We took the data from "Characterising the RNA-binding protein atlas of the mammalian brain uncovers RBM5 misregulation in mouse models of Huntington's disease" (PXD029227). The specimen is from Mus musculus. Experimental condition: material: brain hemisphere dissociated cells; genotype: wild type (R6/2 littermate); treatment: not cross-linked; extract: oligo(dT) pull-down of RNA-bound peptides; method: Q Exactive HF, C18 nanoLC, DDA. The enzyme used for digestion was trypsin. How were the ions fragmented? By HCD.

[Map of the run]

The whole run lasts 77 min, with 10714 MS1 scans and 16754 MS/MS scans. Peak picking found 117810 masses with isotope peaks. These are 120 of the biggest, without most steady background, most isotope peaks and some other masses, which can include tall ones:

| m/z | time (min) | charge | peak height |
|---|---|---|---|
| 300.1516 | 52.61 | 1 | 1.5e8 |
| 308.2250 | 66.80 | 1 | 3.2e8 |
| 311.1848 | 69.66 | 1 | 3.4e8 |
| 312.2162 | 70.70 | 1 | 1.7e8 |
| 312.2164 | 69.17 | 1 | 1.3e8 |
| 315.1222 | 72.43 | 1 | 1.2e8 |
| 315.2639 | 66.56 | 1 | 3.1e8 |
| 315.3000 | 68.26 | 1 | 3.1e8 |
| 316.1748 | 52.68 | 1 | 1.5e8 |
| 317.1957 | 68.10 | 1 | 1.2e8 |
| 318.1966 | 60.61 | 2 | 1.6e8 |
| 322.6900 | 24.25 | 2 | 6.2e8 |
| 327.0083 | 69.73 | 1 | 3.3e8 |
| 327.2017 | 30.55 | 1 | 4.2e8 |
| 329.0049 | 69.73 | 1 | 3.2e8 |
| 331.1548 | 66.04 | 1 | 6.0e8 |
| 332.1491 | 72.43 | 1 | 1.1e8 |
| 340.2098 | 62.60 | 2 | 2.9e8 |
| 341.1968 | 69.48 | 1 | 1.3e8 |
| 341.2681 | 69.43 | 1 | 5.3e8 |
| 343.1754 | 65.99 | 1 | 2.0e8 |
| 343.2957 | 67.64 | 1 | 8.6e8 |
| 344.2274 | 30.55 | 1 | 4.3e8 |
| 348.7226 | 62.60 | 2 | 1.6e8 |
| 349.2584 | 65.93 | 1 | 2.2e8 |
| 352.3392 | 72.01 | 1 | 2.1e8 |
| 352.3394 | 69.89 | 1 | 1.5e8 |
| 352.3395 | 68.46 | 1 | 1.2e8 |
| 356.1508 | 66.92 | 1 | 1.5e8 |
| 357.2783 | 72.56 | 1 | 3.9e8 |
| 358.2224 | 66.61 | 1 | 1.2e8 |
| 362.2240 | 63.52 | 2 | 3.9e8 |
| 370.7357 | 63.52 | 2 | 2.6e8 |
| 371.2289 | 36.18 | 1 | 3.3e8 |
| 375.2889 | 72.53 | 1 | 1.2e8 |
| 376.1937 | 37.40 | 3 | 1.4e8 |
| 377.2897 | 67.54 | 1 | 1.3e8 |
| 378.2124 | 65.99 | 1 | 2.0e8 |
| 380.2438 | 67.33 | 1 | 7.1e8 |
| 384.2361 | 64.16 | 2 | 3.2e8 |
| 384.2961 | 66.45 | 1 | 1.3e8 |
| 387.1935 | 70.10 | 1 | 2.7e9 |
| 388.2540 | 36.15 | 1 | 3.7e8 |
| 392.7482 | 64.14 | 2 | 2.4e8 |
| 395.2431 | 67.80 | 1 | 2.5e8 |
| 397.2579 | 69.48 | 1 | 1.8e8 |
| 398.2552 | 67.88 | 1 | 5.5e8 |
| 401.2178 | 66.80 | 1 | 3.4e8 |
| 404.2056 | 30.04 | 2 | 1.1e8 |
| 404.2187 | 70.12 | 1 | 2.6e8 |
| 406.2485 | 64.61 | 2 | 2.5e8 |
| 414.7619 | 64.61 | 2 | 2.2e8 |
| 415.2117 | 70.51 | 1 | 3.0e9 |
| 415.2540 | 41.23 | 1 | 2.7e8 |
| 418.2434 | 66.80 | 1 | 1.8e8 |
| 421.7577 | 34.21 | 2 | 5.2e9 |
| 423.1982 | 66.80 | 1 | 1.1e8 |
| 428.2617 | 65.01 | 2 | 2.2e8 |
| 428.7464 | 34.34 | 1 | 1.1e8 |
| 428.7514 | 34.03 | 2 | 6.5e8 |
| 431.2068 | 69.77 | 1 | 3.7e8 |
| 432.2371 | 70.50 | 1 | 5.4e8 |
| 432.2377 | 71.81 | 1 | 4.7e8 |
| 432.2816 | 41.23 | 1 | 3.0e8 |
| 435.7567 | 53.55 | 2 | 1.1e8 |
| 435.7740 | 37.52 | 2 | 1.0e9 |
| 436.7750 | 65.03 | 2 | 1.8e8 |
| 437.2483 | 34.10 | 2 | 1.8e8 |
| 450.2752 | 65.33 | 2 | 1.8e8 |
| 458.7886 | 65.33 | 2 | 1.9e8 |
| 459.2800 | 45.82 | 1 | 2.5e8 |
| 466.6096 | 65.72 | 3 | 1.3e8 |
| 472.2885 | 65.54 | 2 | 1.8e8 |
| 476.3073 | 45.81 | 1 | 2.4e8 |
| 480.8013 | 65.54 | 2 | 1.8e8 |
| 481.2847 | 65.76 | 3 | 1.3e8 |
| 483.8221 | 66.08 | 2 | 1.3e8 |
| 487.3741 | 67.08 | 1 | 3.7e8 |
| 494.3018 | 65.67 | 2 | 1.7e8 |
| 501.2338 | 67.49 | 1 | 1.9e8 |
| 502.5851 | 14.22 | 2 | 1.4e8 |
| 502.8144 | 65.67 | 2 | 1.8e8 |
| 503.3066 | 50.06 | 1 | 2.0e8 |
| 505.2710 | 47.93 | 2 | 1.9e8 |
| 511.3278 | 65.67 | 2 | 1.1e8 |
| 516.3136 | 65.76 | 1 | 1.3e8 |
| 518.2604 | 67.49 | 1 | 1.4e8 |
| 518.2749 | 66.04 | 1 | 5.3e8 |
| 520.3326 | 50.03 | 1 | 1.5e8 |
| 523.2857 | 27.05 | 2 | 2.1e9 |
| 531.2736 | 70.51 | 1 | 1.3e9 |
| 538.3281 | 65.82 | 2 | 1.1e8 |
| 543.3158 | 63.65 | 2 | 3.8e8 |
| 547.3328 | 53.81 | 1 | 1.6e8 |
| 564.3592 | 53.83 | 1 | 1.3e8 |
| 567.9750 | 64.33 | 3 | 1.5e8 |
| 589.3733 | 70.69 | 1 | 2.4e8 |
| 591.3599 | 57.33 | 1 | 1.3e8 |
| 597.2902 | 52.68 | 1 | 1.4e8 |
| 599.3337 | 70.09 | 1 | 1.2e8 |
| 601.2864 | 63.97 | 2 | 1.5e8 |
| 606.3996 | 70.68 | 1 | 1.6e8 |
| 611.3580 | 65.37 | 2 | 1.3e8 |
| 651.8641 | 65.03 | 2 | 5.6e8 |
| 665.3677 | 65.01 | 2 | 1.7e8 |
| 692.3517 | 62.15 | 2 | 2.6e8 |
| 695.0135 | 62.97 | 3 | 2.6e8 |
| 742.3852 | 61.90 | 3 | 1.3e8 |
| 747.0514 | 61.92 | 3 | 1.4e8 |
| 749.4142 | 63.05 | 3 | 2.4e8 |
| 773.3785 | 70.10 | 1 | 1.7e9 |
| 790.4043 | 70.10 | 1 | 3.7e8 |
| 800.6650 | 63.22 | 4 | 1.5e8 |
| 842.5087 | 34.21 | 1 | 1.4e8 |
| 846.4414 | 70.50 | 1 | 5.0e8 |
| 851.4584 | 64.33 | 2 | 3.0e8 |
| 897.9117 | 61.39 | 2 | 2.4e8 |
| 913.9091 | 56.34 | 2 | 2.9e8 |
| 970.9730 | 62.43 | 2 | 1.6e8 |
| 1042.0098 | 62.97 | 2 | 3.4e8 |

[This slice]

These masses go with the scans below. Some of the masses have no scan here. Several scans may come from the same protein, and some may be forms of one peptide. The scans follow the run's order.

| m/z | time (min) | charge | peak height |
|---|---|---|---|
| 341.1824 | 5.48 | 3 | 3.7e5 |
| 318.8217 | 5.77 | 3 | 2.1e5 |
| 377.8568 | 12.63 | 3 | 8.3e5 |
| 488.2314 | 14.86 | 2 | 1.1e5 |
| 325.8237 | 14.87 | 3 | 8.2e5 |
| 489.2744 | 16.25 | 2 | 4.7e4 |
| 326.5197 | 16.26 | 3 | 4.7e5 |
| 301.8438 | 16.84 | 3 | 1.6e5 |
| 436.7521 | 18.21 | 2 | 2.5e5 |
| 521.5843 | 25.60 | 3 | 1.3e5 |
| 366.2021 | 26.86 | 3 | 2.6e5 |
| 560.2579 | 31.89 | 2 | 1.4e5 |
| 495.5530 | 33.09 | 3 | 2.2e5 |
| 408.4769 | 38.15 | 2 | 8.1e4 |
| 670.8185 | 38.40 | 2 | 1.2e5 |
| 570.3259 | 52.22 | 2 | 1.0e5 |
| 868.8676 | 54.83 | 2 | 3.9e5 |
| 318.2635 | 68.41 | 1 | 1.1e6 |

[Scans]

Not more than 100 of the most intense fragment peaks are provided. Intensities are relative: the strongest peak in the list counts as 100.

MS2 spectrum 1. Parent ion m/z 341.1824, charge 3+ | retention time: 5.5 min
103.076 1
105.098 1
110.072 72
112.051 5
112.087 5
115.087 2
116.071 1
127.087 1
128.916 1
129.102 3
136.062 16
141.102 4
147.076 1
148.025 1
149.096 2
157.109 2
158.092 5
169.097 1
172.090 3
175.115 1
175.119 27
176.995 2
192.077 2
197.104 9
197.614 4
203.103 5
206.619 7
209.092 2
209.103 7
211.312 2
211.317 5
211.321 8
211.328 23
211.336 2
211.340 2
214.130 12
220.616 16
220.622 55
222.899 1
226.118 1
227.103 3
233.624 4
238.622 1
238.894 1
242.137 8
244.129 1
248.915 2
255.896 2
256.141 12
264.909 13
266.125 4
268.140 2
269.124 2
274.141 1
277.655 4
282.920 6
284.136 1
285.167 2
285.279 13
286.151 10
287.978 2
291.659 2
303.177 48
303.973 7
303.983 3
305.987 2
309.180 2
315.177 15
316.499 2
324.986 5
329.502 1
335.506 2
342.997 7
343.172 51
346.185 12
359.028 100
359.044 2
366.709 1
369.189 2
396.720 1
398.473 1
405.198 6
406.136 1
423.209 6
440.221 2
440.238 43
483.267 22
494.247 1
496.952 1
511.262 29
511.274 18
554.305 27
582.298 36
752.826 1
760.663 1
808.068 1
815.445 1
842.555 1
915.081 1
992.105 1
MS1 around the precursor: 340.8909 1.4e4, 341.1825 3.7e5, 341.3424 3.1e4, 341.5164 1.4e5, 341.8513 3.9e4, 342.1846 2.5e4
Ion assignments:
- 110.072: H immonium
- 112.087: R-NH3 immonium
- 141.102: internal-PA-CO
- 157.109: y1-H2O
- 158.092: y1-NH3
- 169.097: internal-PA
- 172.090: b3++
- 175.119: y1
- 197.104: b2-NH3
- 209.092: internal-EP-H2O
- 209.103: internal-AH
- 214.130: b2
- 220.616: b4++
- 220.622: y3++
- 227.103: internal-EP
- 256.141: y4++
- 266.125: internal-HQ
- 285.167: y2-H2O
- 286.151: y2-NH3
- 303.177: y2
- 315.177: a3
- 335.506: prec-NH3+++
- 343.172: b3
- 423.209: y3-NH3
- 440.221: b4
- 440.238: y3
- 483.267: a5
- 494.247: y4-NH3
- 511.262: b5
- 511.274: y4
- 554.305: a6
- 582.298: b6
Shortlist:
1. GREPAAHQR	0.99
From: Leucine-rich repeat-containing protein 73 (Lrrc73, B2RWC4)

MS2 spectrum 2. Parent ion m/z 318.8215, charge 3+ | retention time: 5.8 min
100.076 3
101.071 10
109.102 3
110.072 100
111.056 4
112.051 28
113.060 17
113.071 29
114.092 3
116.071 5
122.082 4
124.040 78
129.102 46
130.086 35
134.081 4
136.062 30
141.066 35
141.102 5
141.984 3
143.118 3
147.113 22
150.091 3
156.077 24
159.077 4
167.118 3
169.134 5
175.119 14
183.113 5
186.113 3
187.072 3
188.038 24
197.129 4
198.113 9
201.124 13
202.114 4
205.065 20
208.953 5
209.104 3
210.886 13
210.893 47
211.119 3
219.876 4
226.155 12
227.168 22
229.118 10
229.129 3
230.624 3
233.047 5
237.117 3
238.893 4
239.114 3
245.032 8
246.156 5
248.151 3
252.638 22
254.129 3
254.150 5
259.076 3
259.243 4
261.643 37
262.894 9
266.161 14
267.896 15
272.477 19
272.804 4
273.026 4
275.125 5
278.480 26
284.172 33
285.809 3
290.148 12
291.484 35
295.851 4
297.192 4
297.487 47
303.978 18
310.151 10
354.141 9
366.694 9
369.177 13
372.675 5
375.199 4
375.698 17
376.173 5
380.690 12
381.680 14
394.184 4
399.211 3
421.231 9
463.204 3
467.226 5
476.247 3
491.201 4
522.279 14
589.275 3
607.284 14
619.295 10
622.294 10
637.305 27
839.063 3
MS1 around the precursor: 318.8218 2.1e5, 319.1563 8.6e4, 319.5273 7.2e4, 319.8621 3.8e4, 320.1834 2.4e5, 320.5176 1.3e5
Ion assignments:
- 110.072: H immonium
- 129.102: y1-H2O
- 130.086: y1-NH3
- 141.066: b2-CH4SO
- 147.113: y1
- 205.065: b2
- 211.119: y3++
- 252.638: y4-H2O++
- 254.150: b3-CH4SO
- 261.643: y4++
- 266.161: y2-H2O
- 284.172: y2
- 297.487: prec-CH4SO+++
- 310.151: y5-H2O++
- 354.141: internal-DTH
- 366.694: y6-H2O++
- 369.177: b4-CH4SO
- 375.698: y6++
- 376.173: internal-THH
- 421.231: y3
- 467.226: internal-LDTH
- 491.201: internal-DTHH
- 522.279: y4
- 607.284: b6-CH4SO
- 619.295: y5-H2O
- 637.305: y5
Shortlist:
1. GM(+15.99)LDTHHK	0.99
From: Eukaryotic translation initiation factor 5 (Eif5, P59325)

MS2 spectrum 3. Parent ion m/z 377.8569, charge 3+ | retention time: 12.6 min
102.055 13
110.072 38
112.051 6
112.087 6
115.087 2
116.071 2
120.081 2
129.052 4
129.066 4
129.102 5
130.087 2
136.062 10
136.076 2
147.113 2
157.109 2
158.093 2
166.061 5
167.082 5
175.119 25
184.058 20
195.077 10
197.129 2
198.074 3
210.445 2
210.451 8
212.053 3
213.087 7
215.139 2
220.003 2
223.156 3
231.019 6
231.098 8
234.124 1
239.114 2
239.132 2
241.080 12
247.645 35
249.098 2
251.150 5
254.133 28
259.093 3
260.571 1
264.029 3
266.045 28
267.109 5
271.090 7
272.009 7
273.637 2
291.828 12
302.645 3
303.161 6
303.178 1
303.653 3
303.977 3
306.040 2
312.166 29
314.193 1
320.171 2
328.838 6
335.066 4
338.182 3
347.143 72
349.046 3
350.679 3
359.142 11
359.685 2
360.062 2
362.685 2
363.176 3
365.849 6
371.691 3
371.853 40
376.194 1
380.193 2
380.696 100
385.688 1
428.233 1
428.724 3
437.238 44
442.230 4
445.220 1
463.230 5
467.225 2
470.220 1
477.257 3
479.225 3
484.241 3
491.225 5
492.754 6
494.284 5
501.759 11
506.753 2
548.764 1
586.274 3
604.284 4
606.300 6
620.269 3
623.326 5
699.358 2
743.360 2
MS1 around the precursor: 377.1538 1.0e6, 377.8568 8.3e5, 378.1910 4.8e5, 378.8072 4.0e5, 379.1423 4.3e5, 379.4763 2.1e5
Ion assignments:
- 102.055: a1
- 110.072: H immonium
- 112.087: R-NH3 immonium
- 136.076: Y immonium
- 157.109: y1-H2O
- 158.093: y1-NH3
- 175.119: y1
- 223.156: internal-IH-CO
- 231.098: a2
- 239.114: internal-HE-CO
- 239.132: y3-NH3++
- 241.080: b2-H2O
- 247.645: y3++
- 249.098: internal-HE-H2O
- 251.150: internal-IH
- 254.133: y5+++
- 259.093: b2
- 267.109: internal-HE
- 291.828: y6+++
- 303.161: y4-H2O++
- 303.653: y4-NH3++
- 312.166: y4++
- 314.193: y2-NH3
- 320.171: internal-YR
- 371.691: y5-H2O++
- 371.853: prec-H2O+++
- 380.193: internal-EIH
- 380.696: y5++
- 428.233: y6-H2O++
- 428.724: y6-NH3++
- 437.238: y6++
- 470.220: b7-H2O++
- 477.257: y3-NH3
- 479.225: b7++
- 491.225: b4-H2O
- 492.754: y7-H2O++
- 494.284: y3
- 501.759: y7++
- 586.274: internal-HEYR
- 606.300: y4-NH3
- 620.269: b5-H2O
- 623.326: y4
- 743.360: y5-NH3
Shortlist:
1. EEIHEYRR	0.99
From: Alpha-internexin (Ina, P46660)

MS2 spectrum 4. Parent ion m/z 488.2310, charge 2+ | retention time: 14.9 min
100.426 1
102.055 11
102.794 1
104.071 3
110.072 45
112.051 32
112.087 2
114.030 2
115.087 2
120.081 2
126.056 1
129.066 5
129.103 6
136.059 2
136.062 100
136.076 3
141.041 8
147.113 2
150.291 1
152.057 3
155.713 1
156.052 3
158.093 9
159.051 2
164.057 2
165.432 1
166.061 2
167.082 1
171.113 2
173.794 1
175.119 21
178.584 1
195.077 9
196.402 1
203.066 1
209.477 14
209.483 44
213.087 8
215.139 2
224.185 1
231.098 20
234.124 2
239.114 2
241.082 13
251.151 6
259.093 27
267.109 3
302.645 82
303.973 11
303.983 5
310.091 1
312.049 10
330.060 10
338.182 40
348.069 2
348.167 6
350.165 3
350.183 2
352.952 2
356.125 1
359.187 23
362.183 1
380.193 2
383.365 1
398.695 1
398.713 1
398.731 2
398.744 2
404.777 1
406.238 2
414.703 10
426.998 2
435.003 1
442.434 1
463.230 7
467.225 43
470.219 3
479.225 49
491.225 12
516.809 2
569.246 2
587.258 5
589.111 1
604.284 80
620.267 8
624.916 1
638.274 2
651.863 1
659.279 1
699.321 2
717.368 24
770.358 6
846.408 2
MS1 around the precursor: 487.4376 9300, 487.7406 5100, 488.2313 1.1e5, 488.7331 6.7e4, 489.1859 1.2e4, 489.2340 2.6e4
Against scan 3, this peptide measures about 156.10 Da lighter. The peaks in common include that scan's b2 and y1. Shifted by that mass, divided by the ion's charge: that scan's y3 to 338.182 (y2 here), y4 to 467.225 (y3 here), y5++ to 302.645 (y4++ here), y6++ to 359.187 (y5++ here).
Ion assignments:
- 102.055: a1
- 110.072: H immonium
- 112.087: R-NH3 immonium
- 136.076: Y immonium
- 158.093: y1-NH3
- 175.119: y1
- 231.098: a2
- 239.114: internal-HE-CO
- 241.082: b2-H2O
- 251.151: internal-IH
- 259.093: b2
- 267.109: internal-HE
- 302.645: y4++
- 338.182: y2
- 350.183: y5-H2O++
- 359.187: y5++
- 362.183: internal-EIH-H2O
- 380.193: internal-EIH
- 414.703: y6-H2O++
- 467.225: y3
- 479.225: prec-H2O++
- 491.225: b4-H2O
- 587.258: y4-NH3
- 604.284: y4
- 620.267: b5-H2O
- 638.274: b5
- 717.368: y5
- 846.408: y6
Shortlist:
1. EEIHEYR	0.99
From: Alpha-internexin (Ina, P46660)

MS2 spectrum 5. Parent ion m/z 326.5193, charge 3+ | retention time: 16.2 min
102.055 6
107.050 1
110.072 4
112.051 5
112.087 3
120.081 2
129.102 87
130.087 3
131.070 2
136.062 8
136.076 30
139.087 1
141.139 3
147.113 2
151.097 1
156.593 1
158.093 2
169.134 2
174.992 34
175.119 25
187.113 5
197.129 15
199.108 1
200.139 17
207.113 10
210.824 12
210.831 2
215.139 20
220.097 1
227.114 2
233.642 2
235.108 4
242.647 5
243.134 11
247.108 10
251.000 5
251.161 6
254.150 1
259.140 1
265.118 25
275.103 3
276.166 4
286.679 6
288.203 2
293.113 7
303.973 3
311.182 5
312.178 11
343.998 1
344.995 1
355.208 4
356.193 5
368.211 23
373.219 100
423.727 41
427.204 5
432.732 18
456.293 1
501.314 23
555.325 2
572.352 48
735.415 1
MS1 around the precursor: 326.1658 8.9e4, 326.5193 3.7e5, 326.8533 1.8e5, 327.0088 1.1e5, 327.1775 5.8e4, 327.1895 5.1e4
Ion assignments:
- 102.055: E immonium
- 112.087: R-NH3 immonium
- 136.076: Y immonium
- 158.093: y1-NH3
- 175.119: y1
- 187.113: y3++
- 199.108: internal-PT
- 200.139: internal-AK
- 207.113: internal-YA-CO
- 215.139: a2
- 235.108: internal-YA
- 242.647: y4-NH3++
- 243.134: b2
- 251.161: y4++
- 259.140: y2-NH3
- 265.118: internal-EY-CO
- 275.103: internal-EY-H2O
- 276.166: y2
- 286.679: y5++
- 293.113: internal-EY
- 355.208: y3-H2O
- 356.193: y3-NH3
- 368.211: y6++
- 373.219: y3
- 423.727: y7-H2O++
- 432.732: y7++
- 501.314: y4
- 555.325: y5-NH3
- 572.352: y5
- 735.415: y6
Shortlist:
1. IEYAKPTR	0.99
From: Heterogeneous nuclear ribonucleoprotein L (Hnrnpl, Q8R081)

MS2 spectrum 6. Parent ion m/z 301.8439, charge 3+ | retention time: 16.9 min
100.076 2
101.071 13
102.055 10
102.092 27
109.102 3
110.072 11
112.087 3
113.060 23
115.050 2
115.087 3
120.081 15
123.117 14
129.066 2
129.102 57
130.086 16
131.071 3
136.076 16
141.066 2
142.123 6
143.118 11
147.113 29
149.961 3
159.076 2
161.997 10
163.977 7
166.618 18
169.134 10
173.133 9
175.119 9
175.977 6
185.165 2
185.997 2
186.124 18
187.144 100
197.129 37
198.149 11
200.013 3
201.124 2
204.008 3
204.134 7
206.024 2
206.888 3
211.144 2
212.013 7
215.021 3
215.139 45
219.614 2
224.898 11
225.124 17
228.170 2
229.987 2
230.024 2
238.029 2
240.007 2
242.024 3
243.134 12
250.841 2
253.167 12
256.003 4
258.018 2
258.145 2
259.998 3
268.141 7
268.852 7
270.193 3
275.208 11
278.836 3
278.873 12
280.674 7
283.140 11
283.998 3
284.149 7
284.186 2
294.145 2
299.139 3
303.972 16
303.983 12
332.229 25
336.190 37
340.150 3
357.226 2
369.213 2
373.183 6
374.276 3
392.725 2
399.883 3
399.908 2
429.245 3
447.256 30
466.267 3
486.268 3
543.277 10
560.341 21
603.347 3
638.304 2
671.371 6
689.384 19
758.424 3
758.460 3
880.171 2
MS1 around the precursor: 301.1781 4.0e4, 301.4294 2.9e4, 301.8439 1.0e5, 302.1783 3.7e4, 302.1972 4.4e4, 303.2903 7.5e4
Ion assignments:
- 102.055: E immonium
- 129.102: y1-H2O
- 130.086: y1-NH3
- 147.113: y1
- 166.618: y3++
- 186.124: internal-GK
- 187.144: a2
- 197.129: b2-H2O
- 215.139: b2
- 225.124: internal-IE-H2O
- 243.134: internal-IE
- 275.208: y2
- 280.674: y5++
- 332.229: y3
- 336.190: y6-H2O++
- 429.245: y4-H2O
- 447.256: y4
- 560.341: y5
- 671.371: y6-H2O
- 689.384: y6
Shortlist:
1. TIELDGKK	0.99
From: Ras-related protein Rab-8B (Rab8b, P61028)

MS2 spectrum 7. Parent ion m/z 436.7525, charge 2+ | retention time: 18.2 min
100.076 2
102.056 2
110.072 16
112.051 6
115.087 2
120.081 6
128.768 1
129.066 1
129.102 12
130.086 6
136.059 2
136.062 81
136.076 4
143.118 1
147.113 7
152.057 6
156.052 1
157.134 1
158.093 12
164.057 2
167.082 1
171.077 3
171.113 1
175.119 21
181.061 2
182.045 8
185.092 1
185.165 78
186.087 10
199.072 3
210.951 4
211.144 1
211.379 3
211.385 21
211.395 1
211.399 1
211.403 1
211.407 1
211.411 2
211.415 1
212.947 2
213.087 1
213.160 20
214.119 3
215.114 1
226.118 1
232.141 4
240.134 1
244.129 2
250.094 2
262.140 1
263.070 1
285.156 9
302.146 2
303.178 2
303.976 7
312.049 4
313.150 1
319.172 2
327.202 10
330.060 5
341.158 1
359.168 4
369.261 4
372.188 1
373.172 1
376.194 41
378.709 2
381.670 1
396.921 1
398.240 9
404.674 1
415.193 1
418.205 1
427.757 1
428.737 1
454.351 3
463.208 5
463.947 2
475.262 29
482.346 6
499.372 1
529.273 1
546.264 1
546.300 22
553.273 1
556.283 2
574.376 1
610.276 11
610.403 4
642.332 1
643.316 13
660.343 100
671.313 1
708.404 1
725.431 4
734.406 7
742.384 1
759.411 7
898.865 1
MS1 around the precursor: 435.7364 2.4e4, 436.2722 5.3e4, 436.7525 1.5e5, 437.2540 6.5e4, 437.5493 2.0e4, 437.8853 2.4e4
Ion assignments:
- 143.118: internal-AV-CO
- 158.093: y1-NH3
- 171.113: internal-AV
- 175.119: y1
- 185.165: a2
- 186.087: internal-NA
- 213.160: b2
- 214.119: internal-VN
- 215.114: y2-NH3
- 226.118: internal-VGS-H2O
- 232.141: y2
- 244.129: internal-VGS
- 285.156: internal-VNA
- 302.146: y3-NH3
- 319.172: y3
- 327.202: b3
- 359.168: y4-NH3
- 376.194: y4
- 398.240: b4
- 475.262: y5
- 529.273: y6-NH3
- 546.300: y6
- 642.332: y7-H2O
- 643.316: y7-NH3
- 660.343: y7
- 742.384: y8-NH3
- 759.411: y8
Shortlist:
1. LVNAVGSGR	0.99
From: Secretogranin-2 (Scg2, Q03517)

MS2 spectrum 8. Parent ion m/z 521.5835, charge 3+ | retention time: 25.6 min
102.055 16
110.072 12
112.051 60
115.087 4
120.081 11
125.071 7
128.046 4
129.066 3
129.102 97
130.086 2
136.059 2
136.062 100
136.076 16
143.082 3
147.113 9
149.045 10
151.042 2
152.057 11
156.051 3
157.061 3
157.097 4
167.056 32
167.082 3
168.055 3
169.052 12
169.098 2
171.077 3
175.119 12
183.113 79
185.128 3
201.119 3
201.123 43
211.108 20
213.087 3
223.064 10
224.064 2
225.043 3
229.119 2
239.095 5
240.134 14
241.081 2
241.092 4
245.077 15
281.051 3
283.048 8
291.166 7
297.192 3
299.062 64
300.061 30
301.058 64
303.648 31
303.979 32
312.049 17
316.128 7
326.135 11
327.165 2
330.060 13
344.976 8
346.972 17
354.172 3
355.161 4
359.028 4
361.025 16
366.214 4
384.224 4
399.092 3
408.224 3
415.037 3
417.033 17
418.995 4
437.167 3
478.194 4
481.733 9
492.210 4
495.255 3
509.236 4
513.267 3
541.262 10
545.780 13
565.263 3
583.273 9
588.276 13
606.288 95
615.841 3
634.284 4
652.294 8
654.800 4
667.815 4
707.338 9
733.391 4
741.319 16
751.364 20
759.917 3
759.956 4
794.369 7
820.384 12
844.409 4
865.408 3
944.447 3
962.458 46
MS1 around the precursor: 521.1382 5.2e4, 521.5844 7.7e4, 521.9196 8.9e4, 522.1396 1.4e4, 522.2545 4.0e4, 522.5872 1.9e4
Ion assignments:
- 102.055: a1
- 129.102: y1-H2O
- 130.086: y1-NH3
- 147.113: y1
- 201.123: a2
- 211.108: b2-H2O
- 229.119: b2
- 291.166: y3
- 297.192: internal-KPA
- 303.648: y5++
- 326.135: b3-H2O
- 354.172: y6++
- 384.224: internal-KPAS
- 481.733: y9++
- 492.210: y4-NH3
- 509.236: y4
- 545.780: y10++
- 583.273: b5-H2O
- 588.276: y5-H2O
- 606.288: y5
- 667.815: y12++
- 707.338: y6
- 751.364: b7-H2O
- 794.369: y7
- 865.408: y8
- 944.447: y9-H2O
- 962.458: y9
Shortlist:
1. EVDEKPASTPW(+31.99)GSK	0.90
From: Actin-related protein 2/3 complex subunit 1A (Arpc1a, Q9R0Q6)

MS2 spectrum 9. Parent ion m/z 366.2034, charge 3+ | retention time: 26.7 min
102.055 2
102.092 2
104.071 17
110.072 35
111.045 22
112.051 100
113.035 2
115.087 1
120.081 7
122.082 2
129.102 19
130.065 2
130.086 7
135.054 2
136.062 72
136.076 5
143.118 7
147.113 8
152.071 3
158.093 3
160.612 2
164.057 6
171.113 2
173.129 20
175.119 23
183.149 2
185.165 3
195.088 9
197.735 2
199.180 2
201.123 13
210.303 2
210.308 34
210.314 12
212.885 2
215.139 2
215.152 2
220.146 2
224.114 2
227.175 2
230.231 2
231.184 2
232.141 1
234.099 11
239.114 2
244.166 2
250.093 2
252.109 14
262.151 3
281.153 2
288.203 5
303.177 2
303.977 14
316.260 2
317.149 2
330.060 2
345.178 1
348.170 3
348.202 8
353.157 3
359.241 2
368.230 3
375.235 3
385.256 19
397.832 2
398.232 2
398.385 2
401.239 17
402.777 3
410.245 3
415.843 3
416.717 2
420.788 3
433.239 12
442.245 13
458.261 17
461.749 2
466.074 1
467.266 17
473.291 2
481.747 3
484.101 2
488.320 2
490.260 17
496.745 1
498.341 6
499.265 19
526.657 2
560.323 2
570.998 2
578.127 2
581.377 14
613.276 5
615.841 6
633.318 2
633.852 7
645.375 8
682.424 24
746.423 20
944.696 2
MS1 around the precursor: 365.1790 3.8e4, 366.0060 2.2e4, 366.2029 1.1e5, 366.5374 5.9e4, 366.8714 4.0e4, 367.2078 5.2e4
Ion assignments:
- 110.072: H immonium
- 129.102: a2
- 158.093: y1-NH3
- 175.119: y1
- 252.109: internal-GGH
- 288.203: y2
- 353.157: internal-GGHT
- 368.230: y3-NH3
- 385.256: y3
- 410.245: y7-CH4SO++
- 433.239: y7-H2O++
- 442.245: y7++
- 461.749: b9++
- 467.266: y9-CH4SO++
- 490.260: y9-H2O++
- 498.341: y4
- 499.265: y9++
- 581.377: y5-CH4SO
- 645.375: y5
- 682.424: y6-CH4SO
- 746.423: y6
Shortlist:
1. VGGHTM(+15.99)LPIR	0.99
From: NT-3 growth factor receptor (Ntrk3, Q6VNS1) (or a close relative)

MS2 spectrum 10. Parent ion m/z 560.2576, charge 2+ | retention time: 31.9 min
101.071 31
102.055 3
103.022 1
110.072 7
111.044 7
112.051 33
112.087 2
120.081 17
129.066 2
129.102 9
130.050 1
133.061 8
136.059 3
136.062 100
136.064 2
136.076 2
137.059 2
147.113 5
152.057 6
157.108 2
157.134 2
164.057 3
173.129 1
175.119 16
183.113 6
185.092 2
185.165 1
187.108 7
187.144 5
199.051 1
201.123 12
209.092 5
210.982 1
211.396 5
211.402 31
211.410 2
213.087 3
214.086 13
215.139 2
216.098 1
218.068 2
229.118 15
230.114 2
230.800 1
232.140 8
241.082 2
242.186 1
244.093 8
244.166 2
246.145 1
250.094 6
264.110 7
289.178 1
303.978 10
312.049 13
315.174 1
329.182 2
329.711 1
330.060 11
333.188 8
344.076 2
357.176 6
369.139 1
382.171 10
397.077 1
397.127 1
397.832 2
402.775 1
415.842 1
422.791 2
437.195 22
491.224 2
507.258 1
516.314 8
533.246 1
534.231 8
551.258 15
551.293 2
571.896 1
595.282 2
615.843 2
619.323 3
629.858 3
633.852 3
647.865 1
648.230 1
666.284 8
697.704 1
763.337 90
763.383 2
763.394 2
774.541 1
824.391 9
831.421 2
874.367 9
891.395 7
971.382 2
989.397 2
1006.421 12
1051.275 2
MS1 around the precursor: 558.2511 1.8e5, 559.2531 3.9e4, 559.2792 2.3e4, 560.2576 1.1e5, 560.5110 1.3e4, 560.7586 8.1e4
Ion assignments:
- 101.071: Q immonium
- 112.087: R-NH3 immonium
- 157.108: y1-H2O
- 175.119: y1
- 201.123: a2
- 229.118: b2
- 232.140: y2
- 315.174: y3-H2O
- 329.182: a3
- 333.188: y3
- 357.176: b3
- 382.171: y6++
- 533.246: y4-H2O
- 534.231: y4-NH3
- 551.258: y4
- 666.284: y5
- 763.337: y6
- 874.367: y7-NH3
- 891.395: y7
- 989.397: y8-NH3
- 1006.421: y8
Shortlist:
1. LDQPDW(+31.99)TGR	0.90
From: Adaptin ear-binding coat-associated protein 1 (Necap1, Q9CR95)

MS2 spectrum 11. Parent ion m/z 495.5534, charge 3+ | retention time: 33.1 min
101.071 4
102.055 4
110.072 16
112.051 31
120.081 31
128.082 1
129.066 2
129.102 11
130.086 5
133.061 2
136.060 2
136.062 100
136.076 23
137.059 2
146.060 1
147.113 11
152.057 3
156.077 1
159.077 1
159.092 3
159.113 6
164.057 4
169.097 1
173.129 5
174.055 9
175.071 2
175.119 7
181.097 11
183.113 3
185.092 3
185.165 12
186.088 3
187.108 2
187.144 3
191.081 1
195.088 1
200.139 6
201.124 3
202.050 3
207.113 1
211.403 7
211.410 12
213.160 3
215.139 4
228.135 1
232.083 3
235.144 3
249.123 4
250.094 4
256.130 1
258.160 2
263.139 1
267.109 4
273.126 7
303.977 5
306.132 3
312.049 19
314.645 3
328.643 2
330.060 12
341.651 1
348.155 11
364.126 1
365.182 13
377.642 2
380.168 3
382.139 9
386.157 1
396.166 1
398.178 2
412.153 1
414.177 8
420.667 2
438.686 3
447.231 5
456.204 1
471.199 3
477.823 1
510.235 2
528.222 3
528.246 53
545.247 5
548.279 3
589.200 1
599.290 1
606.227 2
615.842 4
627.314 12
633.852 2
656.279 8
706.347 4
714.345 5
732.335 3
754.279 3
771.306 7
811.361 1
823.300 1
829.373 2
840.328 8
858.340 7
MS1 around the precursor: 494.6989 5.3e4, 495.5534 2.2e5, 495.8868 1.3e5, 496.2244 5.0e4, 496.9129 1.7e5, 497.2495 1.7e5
Ion assignments:
- 101.071: Q immonium
- 102.055: E immonium
- 110.072: H immonium
- 120.081: F immonium
- 129.102: y1-H2O
- 130.086: y1-NH3
- 136.076: Y immonium
- 147.113: y1
- 159.092: W immonium
- 249.123: a2
- 328.643: b6++
- 348.155: y2-NH3
- 365.182: y2
- 377.642: b7-NH3++
- 380.168: internal-HGGQ
- 386.157: b7++
- 396.166: b3-H2O
- 414.177: b3
- 420.667: b8-H2O++
- 471.199: b4
- 510.235: y3-H2O
- 528.222: b5
- 528.246: y3
- 627.314: y4
- 656.279: b6
- 714.345: y5
- 754.279: b7-NH3
- 771.306: b7
- 811.361: y6-H2O
- 829.373: y6
- 840.328: b8-H2O
- 858.340: b8
Shortlist:
1. FEHGGQDSVYW(+31.99)K	0.90
From: F-box only protein 2 (Fbxo2, Q80UW2)

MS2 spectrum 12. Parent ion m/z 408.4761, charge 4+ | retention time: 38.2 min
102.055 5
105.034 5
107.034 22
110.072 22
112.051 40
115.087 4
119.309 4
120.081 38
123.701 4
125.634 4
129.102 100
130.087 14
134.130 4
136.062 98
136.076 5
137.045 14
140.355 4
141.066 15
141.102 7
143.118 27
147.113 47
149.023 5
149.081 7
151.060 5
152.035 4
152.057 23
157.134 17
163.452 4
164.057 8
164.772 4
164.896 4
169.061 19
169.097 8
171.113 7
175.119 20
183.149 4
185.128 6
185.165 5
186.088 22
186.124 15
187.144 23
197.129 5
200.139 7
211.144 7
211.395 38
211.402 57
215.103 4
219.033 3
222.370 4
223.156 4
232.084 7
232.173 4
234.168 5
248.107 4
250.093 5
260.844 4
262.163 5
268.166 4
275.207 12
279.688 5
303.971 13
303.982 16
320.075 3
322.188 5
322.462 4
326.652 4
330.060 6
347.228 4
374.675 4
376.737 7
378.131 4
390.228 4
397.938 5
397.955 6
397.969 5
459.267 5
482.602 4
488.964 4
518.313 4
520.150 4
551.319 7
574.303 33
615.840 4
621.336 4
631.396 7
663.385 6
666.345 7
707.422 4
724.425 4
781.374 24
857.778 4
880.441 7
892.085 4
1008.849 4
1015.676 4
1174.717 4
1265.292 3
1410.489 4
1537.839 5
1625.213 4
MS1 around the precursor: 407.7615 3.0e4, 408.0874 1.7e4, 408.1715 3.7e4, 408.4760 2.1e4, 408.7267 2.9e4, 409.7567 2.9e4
Ion assignments:
- 102.055: E immonium
- 120.081: F immonium
- 129.102: y1-H2O
- 130.087: y1-NH3
- 147.113: y1
- 169.061: b2-NH3
- 186.088: b2
- 268.166: internal-PGL
- 275.207: y2
- 378.131: internal-DDF
- 482.602: y13+++
- 551.319: y4
- 574.303: y10++
- 621.336: b7-NH3
- 666.345: y5
- 781.374: y6
- 880.441: y7
Shortlist:
1. ANVAKPGLVDDFEKK	0.99
From: ATP synthase peripheral stalk subunit d, mitochondrial (Atp5pd, Q9DCX2)

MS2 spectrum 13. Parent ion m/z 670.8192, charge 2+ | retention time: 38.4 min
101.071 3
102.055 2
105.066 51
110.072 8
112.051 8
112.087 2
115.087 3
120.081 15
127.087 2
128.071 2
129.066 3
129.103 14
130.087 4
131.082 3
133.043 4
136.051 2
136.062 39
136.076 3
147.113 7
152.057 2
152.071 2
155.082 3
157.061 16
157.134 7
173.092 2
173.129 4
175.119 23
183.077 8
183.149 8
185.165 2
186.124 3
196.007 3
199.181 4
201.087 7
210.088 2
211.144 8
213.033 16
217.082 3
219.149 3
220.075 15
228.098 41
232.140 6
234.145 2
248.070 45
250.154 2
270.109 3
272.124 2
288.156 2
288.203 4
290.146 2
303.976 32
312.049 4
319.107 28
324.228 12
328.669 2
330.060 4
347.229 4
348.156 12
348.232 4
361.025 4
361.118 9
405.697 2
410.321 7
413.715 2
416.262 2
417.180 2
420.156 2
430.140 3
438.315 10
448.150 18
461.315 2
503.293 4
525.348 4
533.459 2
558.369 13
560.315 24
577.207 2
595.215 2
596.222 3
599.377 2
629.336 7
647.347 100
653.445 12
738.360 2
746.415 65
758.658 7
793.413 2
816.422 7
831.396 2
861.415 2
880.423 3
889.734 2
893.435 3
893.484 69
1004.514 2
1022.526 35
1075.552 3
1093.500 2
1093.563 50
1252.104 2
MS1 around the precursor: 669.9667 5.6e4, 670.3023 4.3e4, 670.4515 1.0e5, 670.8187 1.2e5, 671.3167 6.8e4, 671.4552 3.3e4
Ion assignments:
- 101.071: Q immonium
- 102.055: E immonium
- 112.087: R-NH3 immonium
- 120.081: F immonium
- 133.043: C(cam) immonium
- 173.092: internal-AE-CO
- 175.119: y1
- 183.077: internal-AE-H2O
- 201.087: internal-AE
- 220.075: a2
- 248.070: b2
- 288.203: y2
- 319.107: b3
- 348.156: internal-AEF
- 361.118: internal-C(+57.02)AE
- 416.262: y3
- 420.156: a4
- 430.140: b4-H2O
- 448.150: b4
- 503.293: y4
- 560.315: y5
- 577.207: b5-H2O
- 595.215: b5
- 629.336: y6-H2O
- 647.347: y6
- 746.415: y7
- 893.484: y8
- 1004.514: y9-H2O
- 1022.526: y9
- 1075.552: y10-H2O
- 1093.563: y10
Shortlist:
1. SC(+57.02)AEFVSGSQLR	0.99
From: ATP synthase peripheral stalk subunit d, mitochondrial (Atp5pd, Q9DCX2)

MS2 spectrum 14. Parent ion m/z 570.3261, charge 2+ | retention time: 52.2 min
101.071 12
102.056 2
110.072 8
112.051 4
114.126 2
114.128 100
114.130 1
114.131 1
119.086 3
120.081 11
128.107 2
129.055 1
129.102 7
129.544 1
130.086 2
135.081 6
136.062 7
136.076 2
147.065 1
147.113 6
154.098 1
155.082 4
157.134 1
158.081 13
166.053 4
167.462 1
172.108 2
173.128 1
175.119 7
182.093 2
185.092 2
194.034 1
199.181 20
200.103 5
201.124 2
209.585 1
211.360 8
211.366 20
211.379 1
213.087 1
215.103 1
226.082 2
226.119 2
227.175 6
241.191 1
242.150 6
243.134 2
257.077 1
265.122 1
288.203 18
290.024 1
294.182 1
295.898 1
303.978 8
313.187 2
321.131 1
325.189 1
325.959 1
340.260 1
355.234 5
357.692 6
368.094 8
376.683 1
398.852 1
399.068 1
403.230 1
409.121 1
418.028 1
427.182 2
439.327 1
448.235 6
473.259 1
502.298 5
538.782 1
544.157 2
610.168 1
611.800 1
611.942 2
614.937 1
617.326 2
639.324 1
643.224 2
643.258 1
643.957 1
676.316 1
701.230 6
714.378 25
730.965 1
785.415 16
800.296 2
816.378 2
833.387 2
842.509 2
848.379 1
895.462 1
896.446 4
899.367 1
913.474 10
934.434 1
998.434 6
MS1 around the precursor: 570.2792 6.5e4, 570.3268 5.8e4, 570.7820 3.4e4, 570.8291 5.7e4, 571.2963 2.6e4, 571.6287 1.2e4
Ion assignments:
- 101.071: Q immonium
- 175.119: y1
- 199.181: a2
- 227.175: b2
- 288.203: y2
- 313.187: internal-LQA
- 355.234: b3
- 357.692: y6++
- 403.230: y3
- 427.182: internal-PDVD
- 448.235: y8-H2O++
- 502.298: y4
- 617.326: y5
- 714.378: y6
- 785.415: y7
- 895.462: y8-H2O
- 896.446: y8-NH3
- 913.474: y8
Shortlist:
1. LLQAPDVDLR	0.99
From: VPS10 domain-containing receptor SorCS3 (Sorcs3, Q8VI51)

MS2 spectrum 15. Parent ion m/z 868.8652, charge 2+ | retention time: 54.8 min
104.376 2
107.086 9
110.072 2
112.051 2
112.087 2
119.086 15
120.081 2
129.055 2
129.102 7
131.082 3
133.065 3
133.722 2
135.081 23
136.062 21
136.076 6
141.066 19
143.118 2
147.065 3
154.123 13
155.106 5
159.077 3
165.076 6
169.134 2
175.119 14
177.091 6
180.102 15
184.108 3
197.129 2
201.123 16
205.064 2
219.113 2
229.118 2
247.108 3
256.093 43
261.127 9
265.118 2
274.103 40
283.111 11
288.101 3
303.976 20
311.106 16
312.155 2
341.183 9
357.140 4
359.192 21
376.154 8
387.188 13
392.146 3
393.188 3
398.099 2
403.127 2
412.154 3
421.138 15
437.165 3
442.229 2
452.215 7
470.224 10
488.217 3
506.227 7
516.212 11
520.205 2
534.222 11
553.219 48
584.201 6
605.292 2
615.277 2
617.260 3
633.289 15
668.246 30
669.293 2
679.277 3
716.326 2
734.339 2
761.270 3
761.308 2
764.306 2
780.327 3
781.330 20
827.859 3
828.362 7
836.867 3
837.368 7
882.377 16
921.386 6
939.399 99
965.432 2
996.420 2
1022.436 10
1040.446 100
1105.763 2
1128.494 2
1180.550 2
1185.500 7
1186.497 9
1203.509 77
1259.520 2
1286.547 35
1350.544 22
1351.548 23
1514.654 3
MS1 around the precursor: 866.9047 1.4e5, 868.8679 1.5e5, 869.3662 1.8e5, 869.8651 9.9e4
Ion assignments:
- 112.087: R-NH3 immonium
- 131.082: a2
- 136.076: Y immonium
- 141.066: b2-H2O
- 159.077: b2
- 175.119: y1
- 201.123: internal-DI-CO
- 229.118: internal-DI
- 247.108: internal-YT-H2O
- 256.093: b3-H2O
- 261.127: internal-IM(+15.99)
- 265.118: internal-YT
- 274.103: b3
- 283.111: internal-M(+15.99)Y-CO
- 311.106: internal-M(+15.99)Y
- 359.192: a4
- 376.154: internal-DIM(+15.99)
- 387.188: b4
- 393.188: y2
- 412.154: internal-M(+15.99)YT
- 470.224: b5-CH4SO
- 506.227: a5
- 516.212: b5-H2O
- 534.222: b5
- 553.219: y3
- 633.289: b6-CH4SO
- 668.246: y4
- 679.277: b6-H2O
- 734.339: b7-CH4SO
- 764.306: y5-NH3
- 780.327: b7-H2O
- 781.330: y5
- 836.867: prec-CH4SO++
- 882.377: y6
- 921.386: y7-H2O
- 939.399: y7
- 1022.436: y8-H2O
- 1040.446: y8
- 1185.500: y9-H2O
- 1186.497: y9-H2O isotope
- 1203.509: y9
- 1286.547: y10-CH4SO
- 1350.544: y10
- 1351.548: y10 isotope
- 1514.654: y12-CH4SO
Shortlist:
1. GTDIM(+15.99)YTGTLDC(+57.02)W(+31.99)R	0.90
From: ADP/ATP translocase 2 (Slc25a5, P51881)

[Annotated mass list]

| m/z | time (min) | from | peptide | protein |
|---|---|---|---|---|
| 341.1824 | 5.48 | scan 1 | GREPAAHQR | Lrrc73 |
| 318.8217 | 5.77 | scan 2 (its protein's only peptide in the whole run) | GM(+15.99)LDTHHK | Eif5 (rests on one peptide) |
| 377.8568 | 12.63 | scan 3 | EEIHEYRR | Ina |
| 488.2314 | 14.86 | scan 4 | EEIHEYR | Ina |
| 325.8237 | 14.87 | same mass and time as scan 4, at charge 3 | EEIHEYR | Ina |
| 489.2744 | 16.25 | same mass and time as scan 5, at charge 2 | IEYAKPTR | Hnrnpl |
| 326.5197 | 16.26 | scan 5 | IEYAKPTR | Hnrnpl |
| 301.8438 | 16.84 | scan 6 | TIELDGKK | Rab8b |
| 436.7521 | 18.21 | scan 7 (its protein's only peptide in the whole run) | LVNAVGSGR | Scg2 (rests on one peptide) |
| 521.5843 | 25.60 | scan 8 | EVDEKPASTPW(+31.99)GSK | Arpc1a |
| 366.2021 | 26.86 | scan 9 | VGGHTM(+15.99)LPIR | Ntrk3 (or a close relative) |
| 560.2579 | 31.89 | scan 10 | LDQPDW(+31.99)TGR | Necap1 |
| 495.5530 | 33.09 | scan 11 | FEHGGQDSVYW(+31.99)K | Fbxo2 |
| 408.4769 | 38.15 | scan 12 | ANVAKPGLVDDFEKK | Atp5pd |
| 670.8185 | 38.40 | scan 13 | SC(+57.02)AEFVSGSQLR | Atp5pd |
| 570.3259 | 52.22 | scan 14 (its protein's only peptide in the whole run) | LLQAPDVDLR | Sorcs3 (rests on one peptide) |
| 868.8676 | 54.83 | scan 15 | GTDIM(+15.99)YTGTLDC(+57.02)W(+31.99)R | Slc25a5 |
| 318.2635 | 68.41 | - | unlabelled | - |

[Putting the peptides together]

- Scans 3 and 4: 2 peptides of Alpha-internexin (Ina, P46660). These scans cover residues 310-317 of its 501 residues.
- Scans 12 and 13: 2 peptides of ATP synthase peripheral stalk subunit d, mitochondrial (Atp5pd, Q9DCX2). These scans cover residues 59-73 and 100-111 of its 161 residues.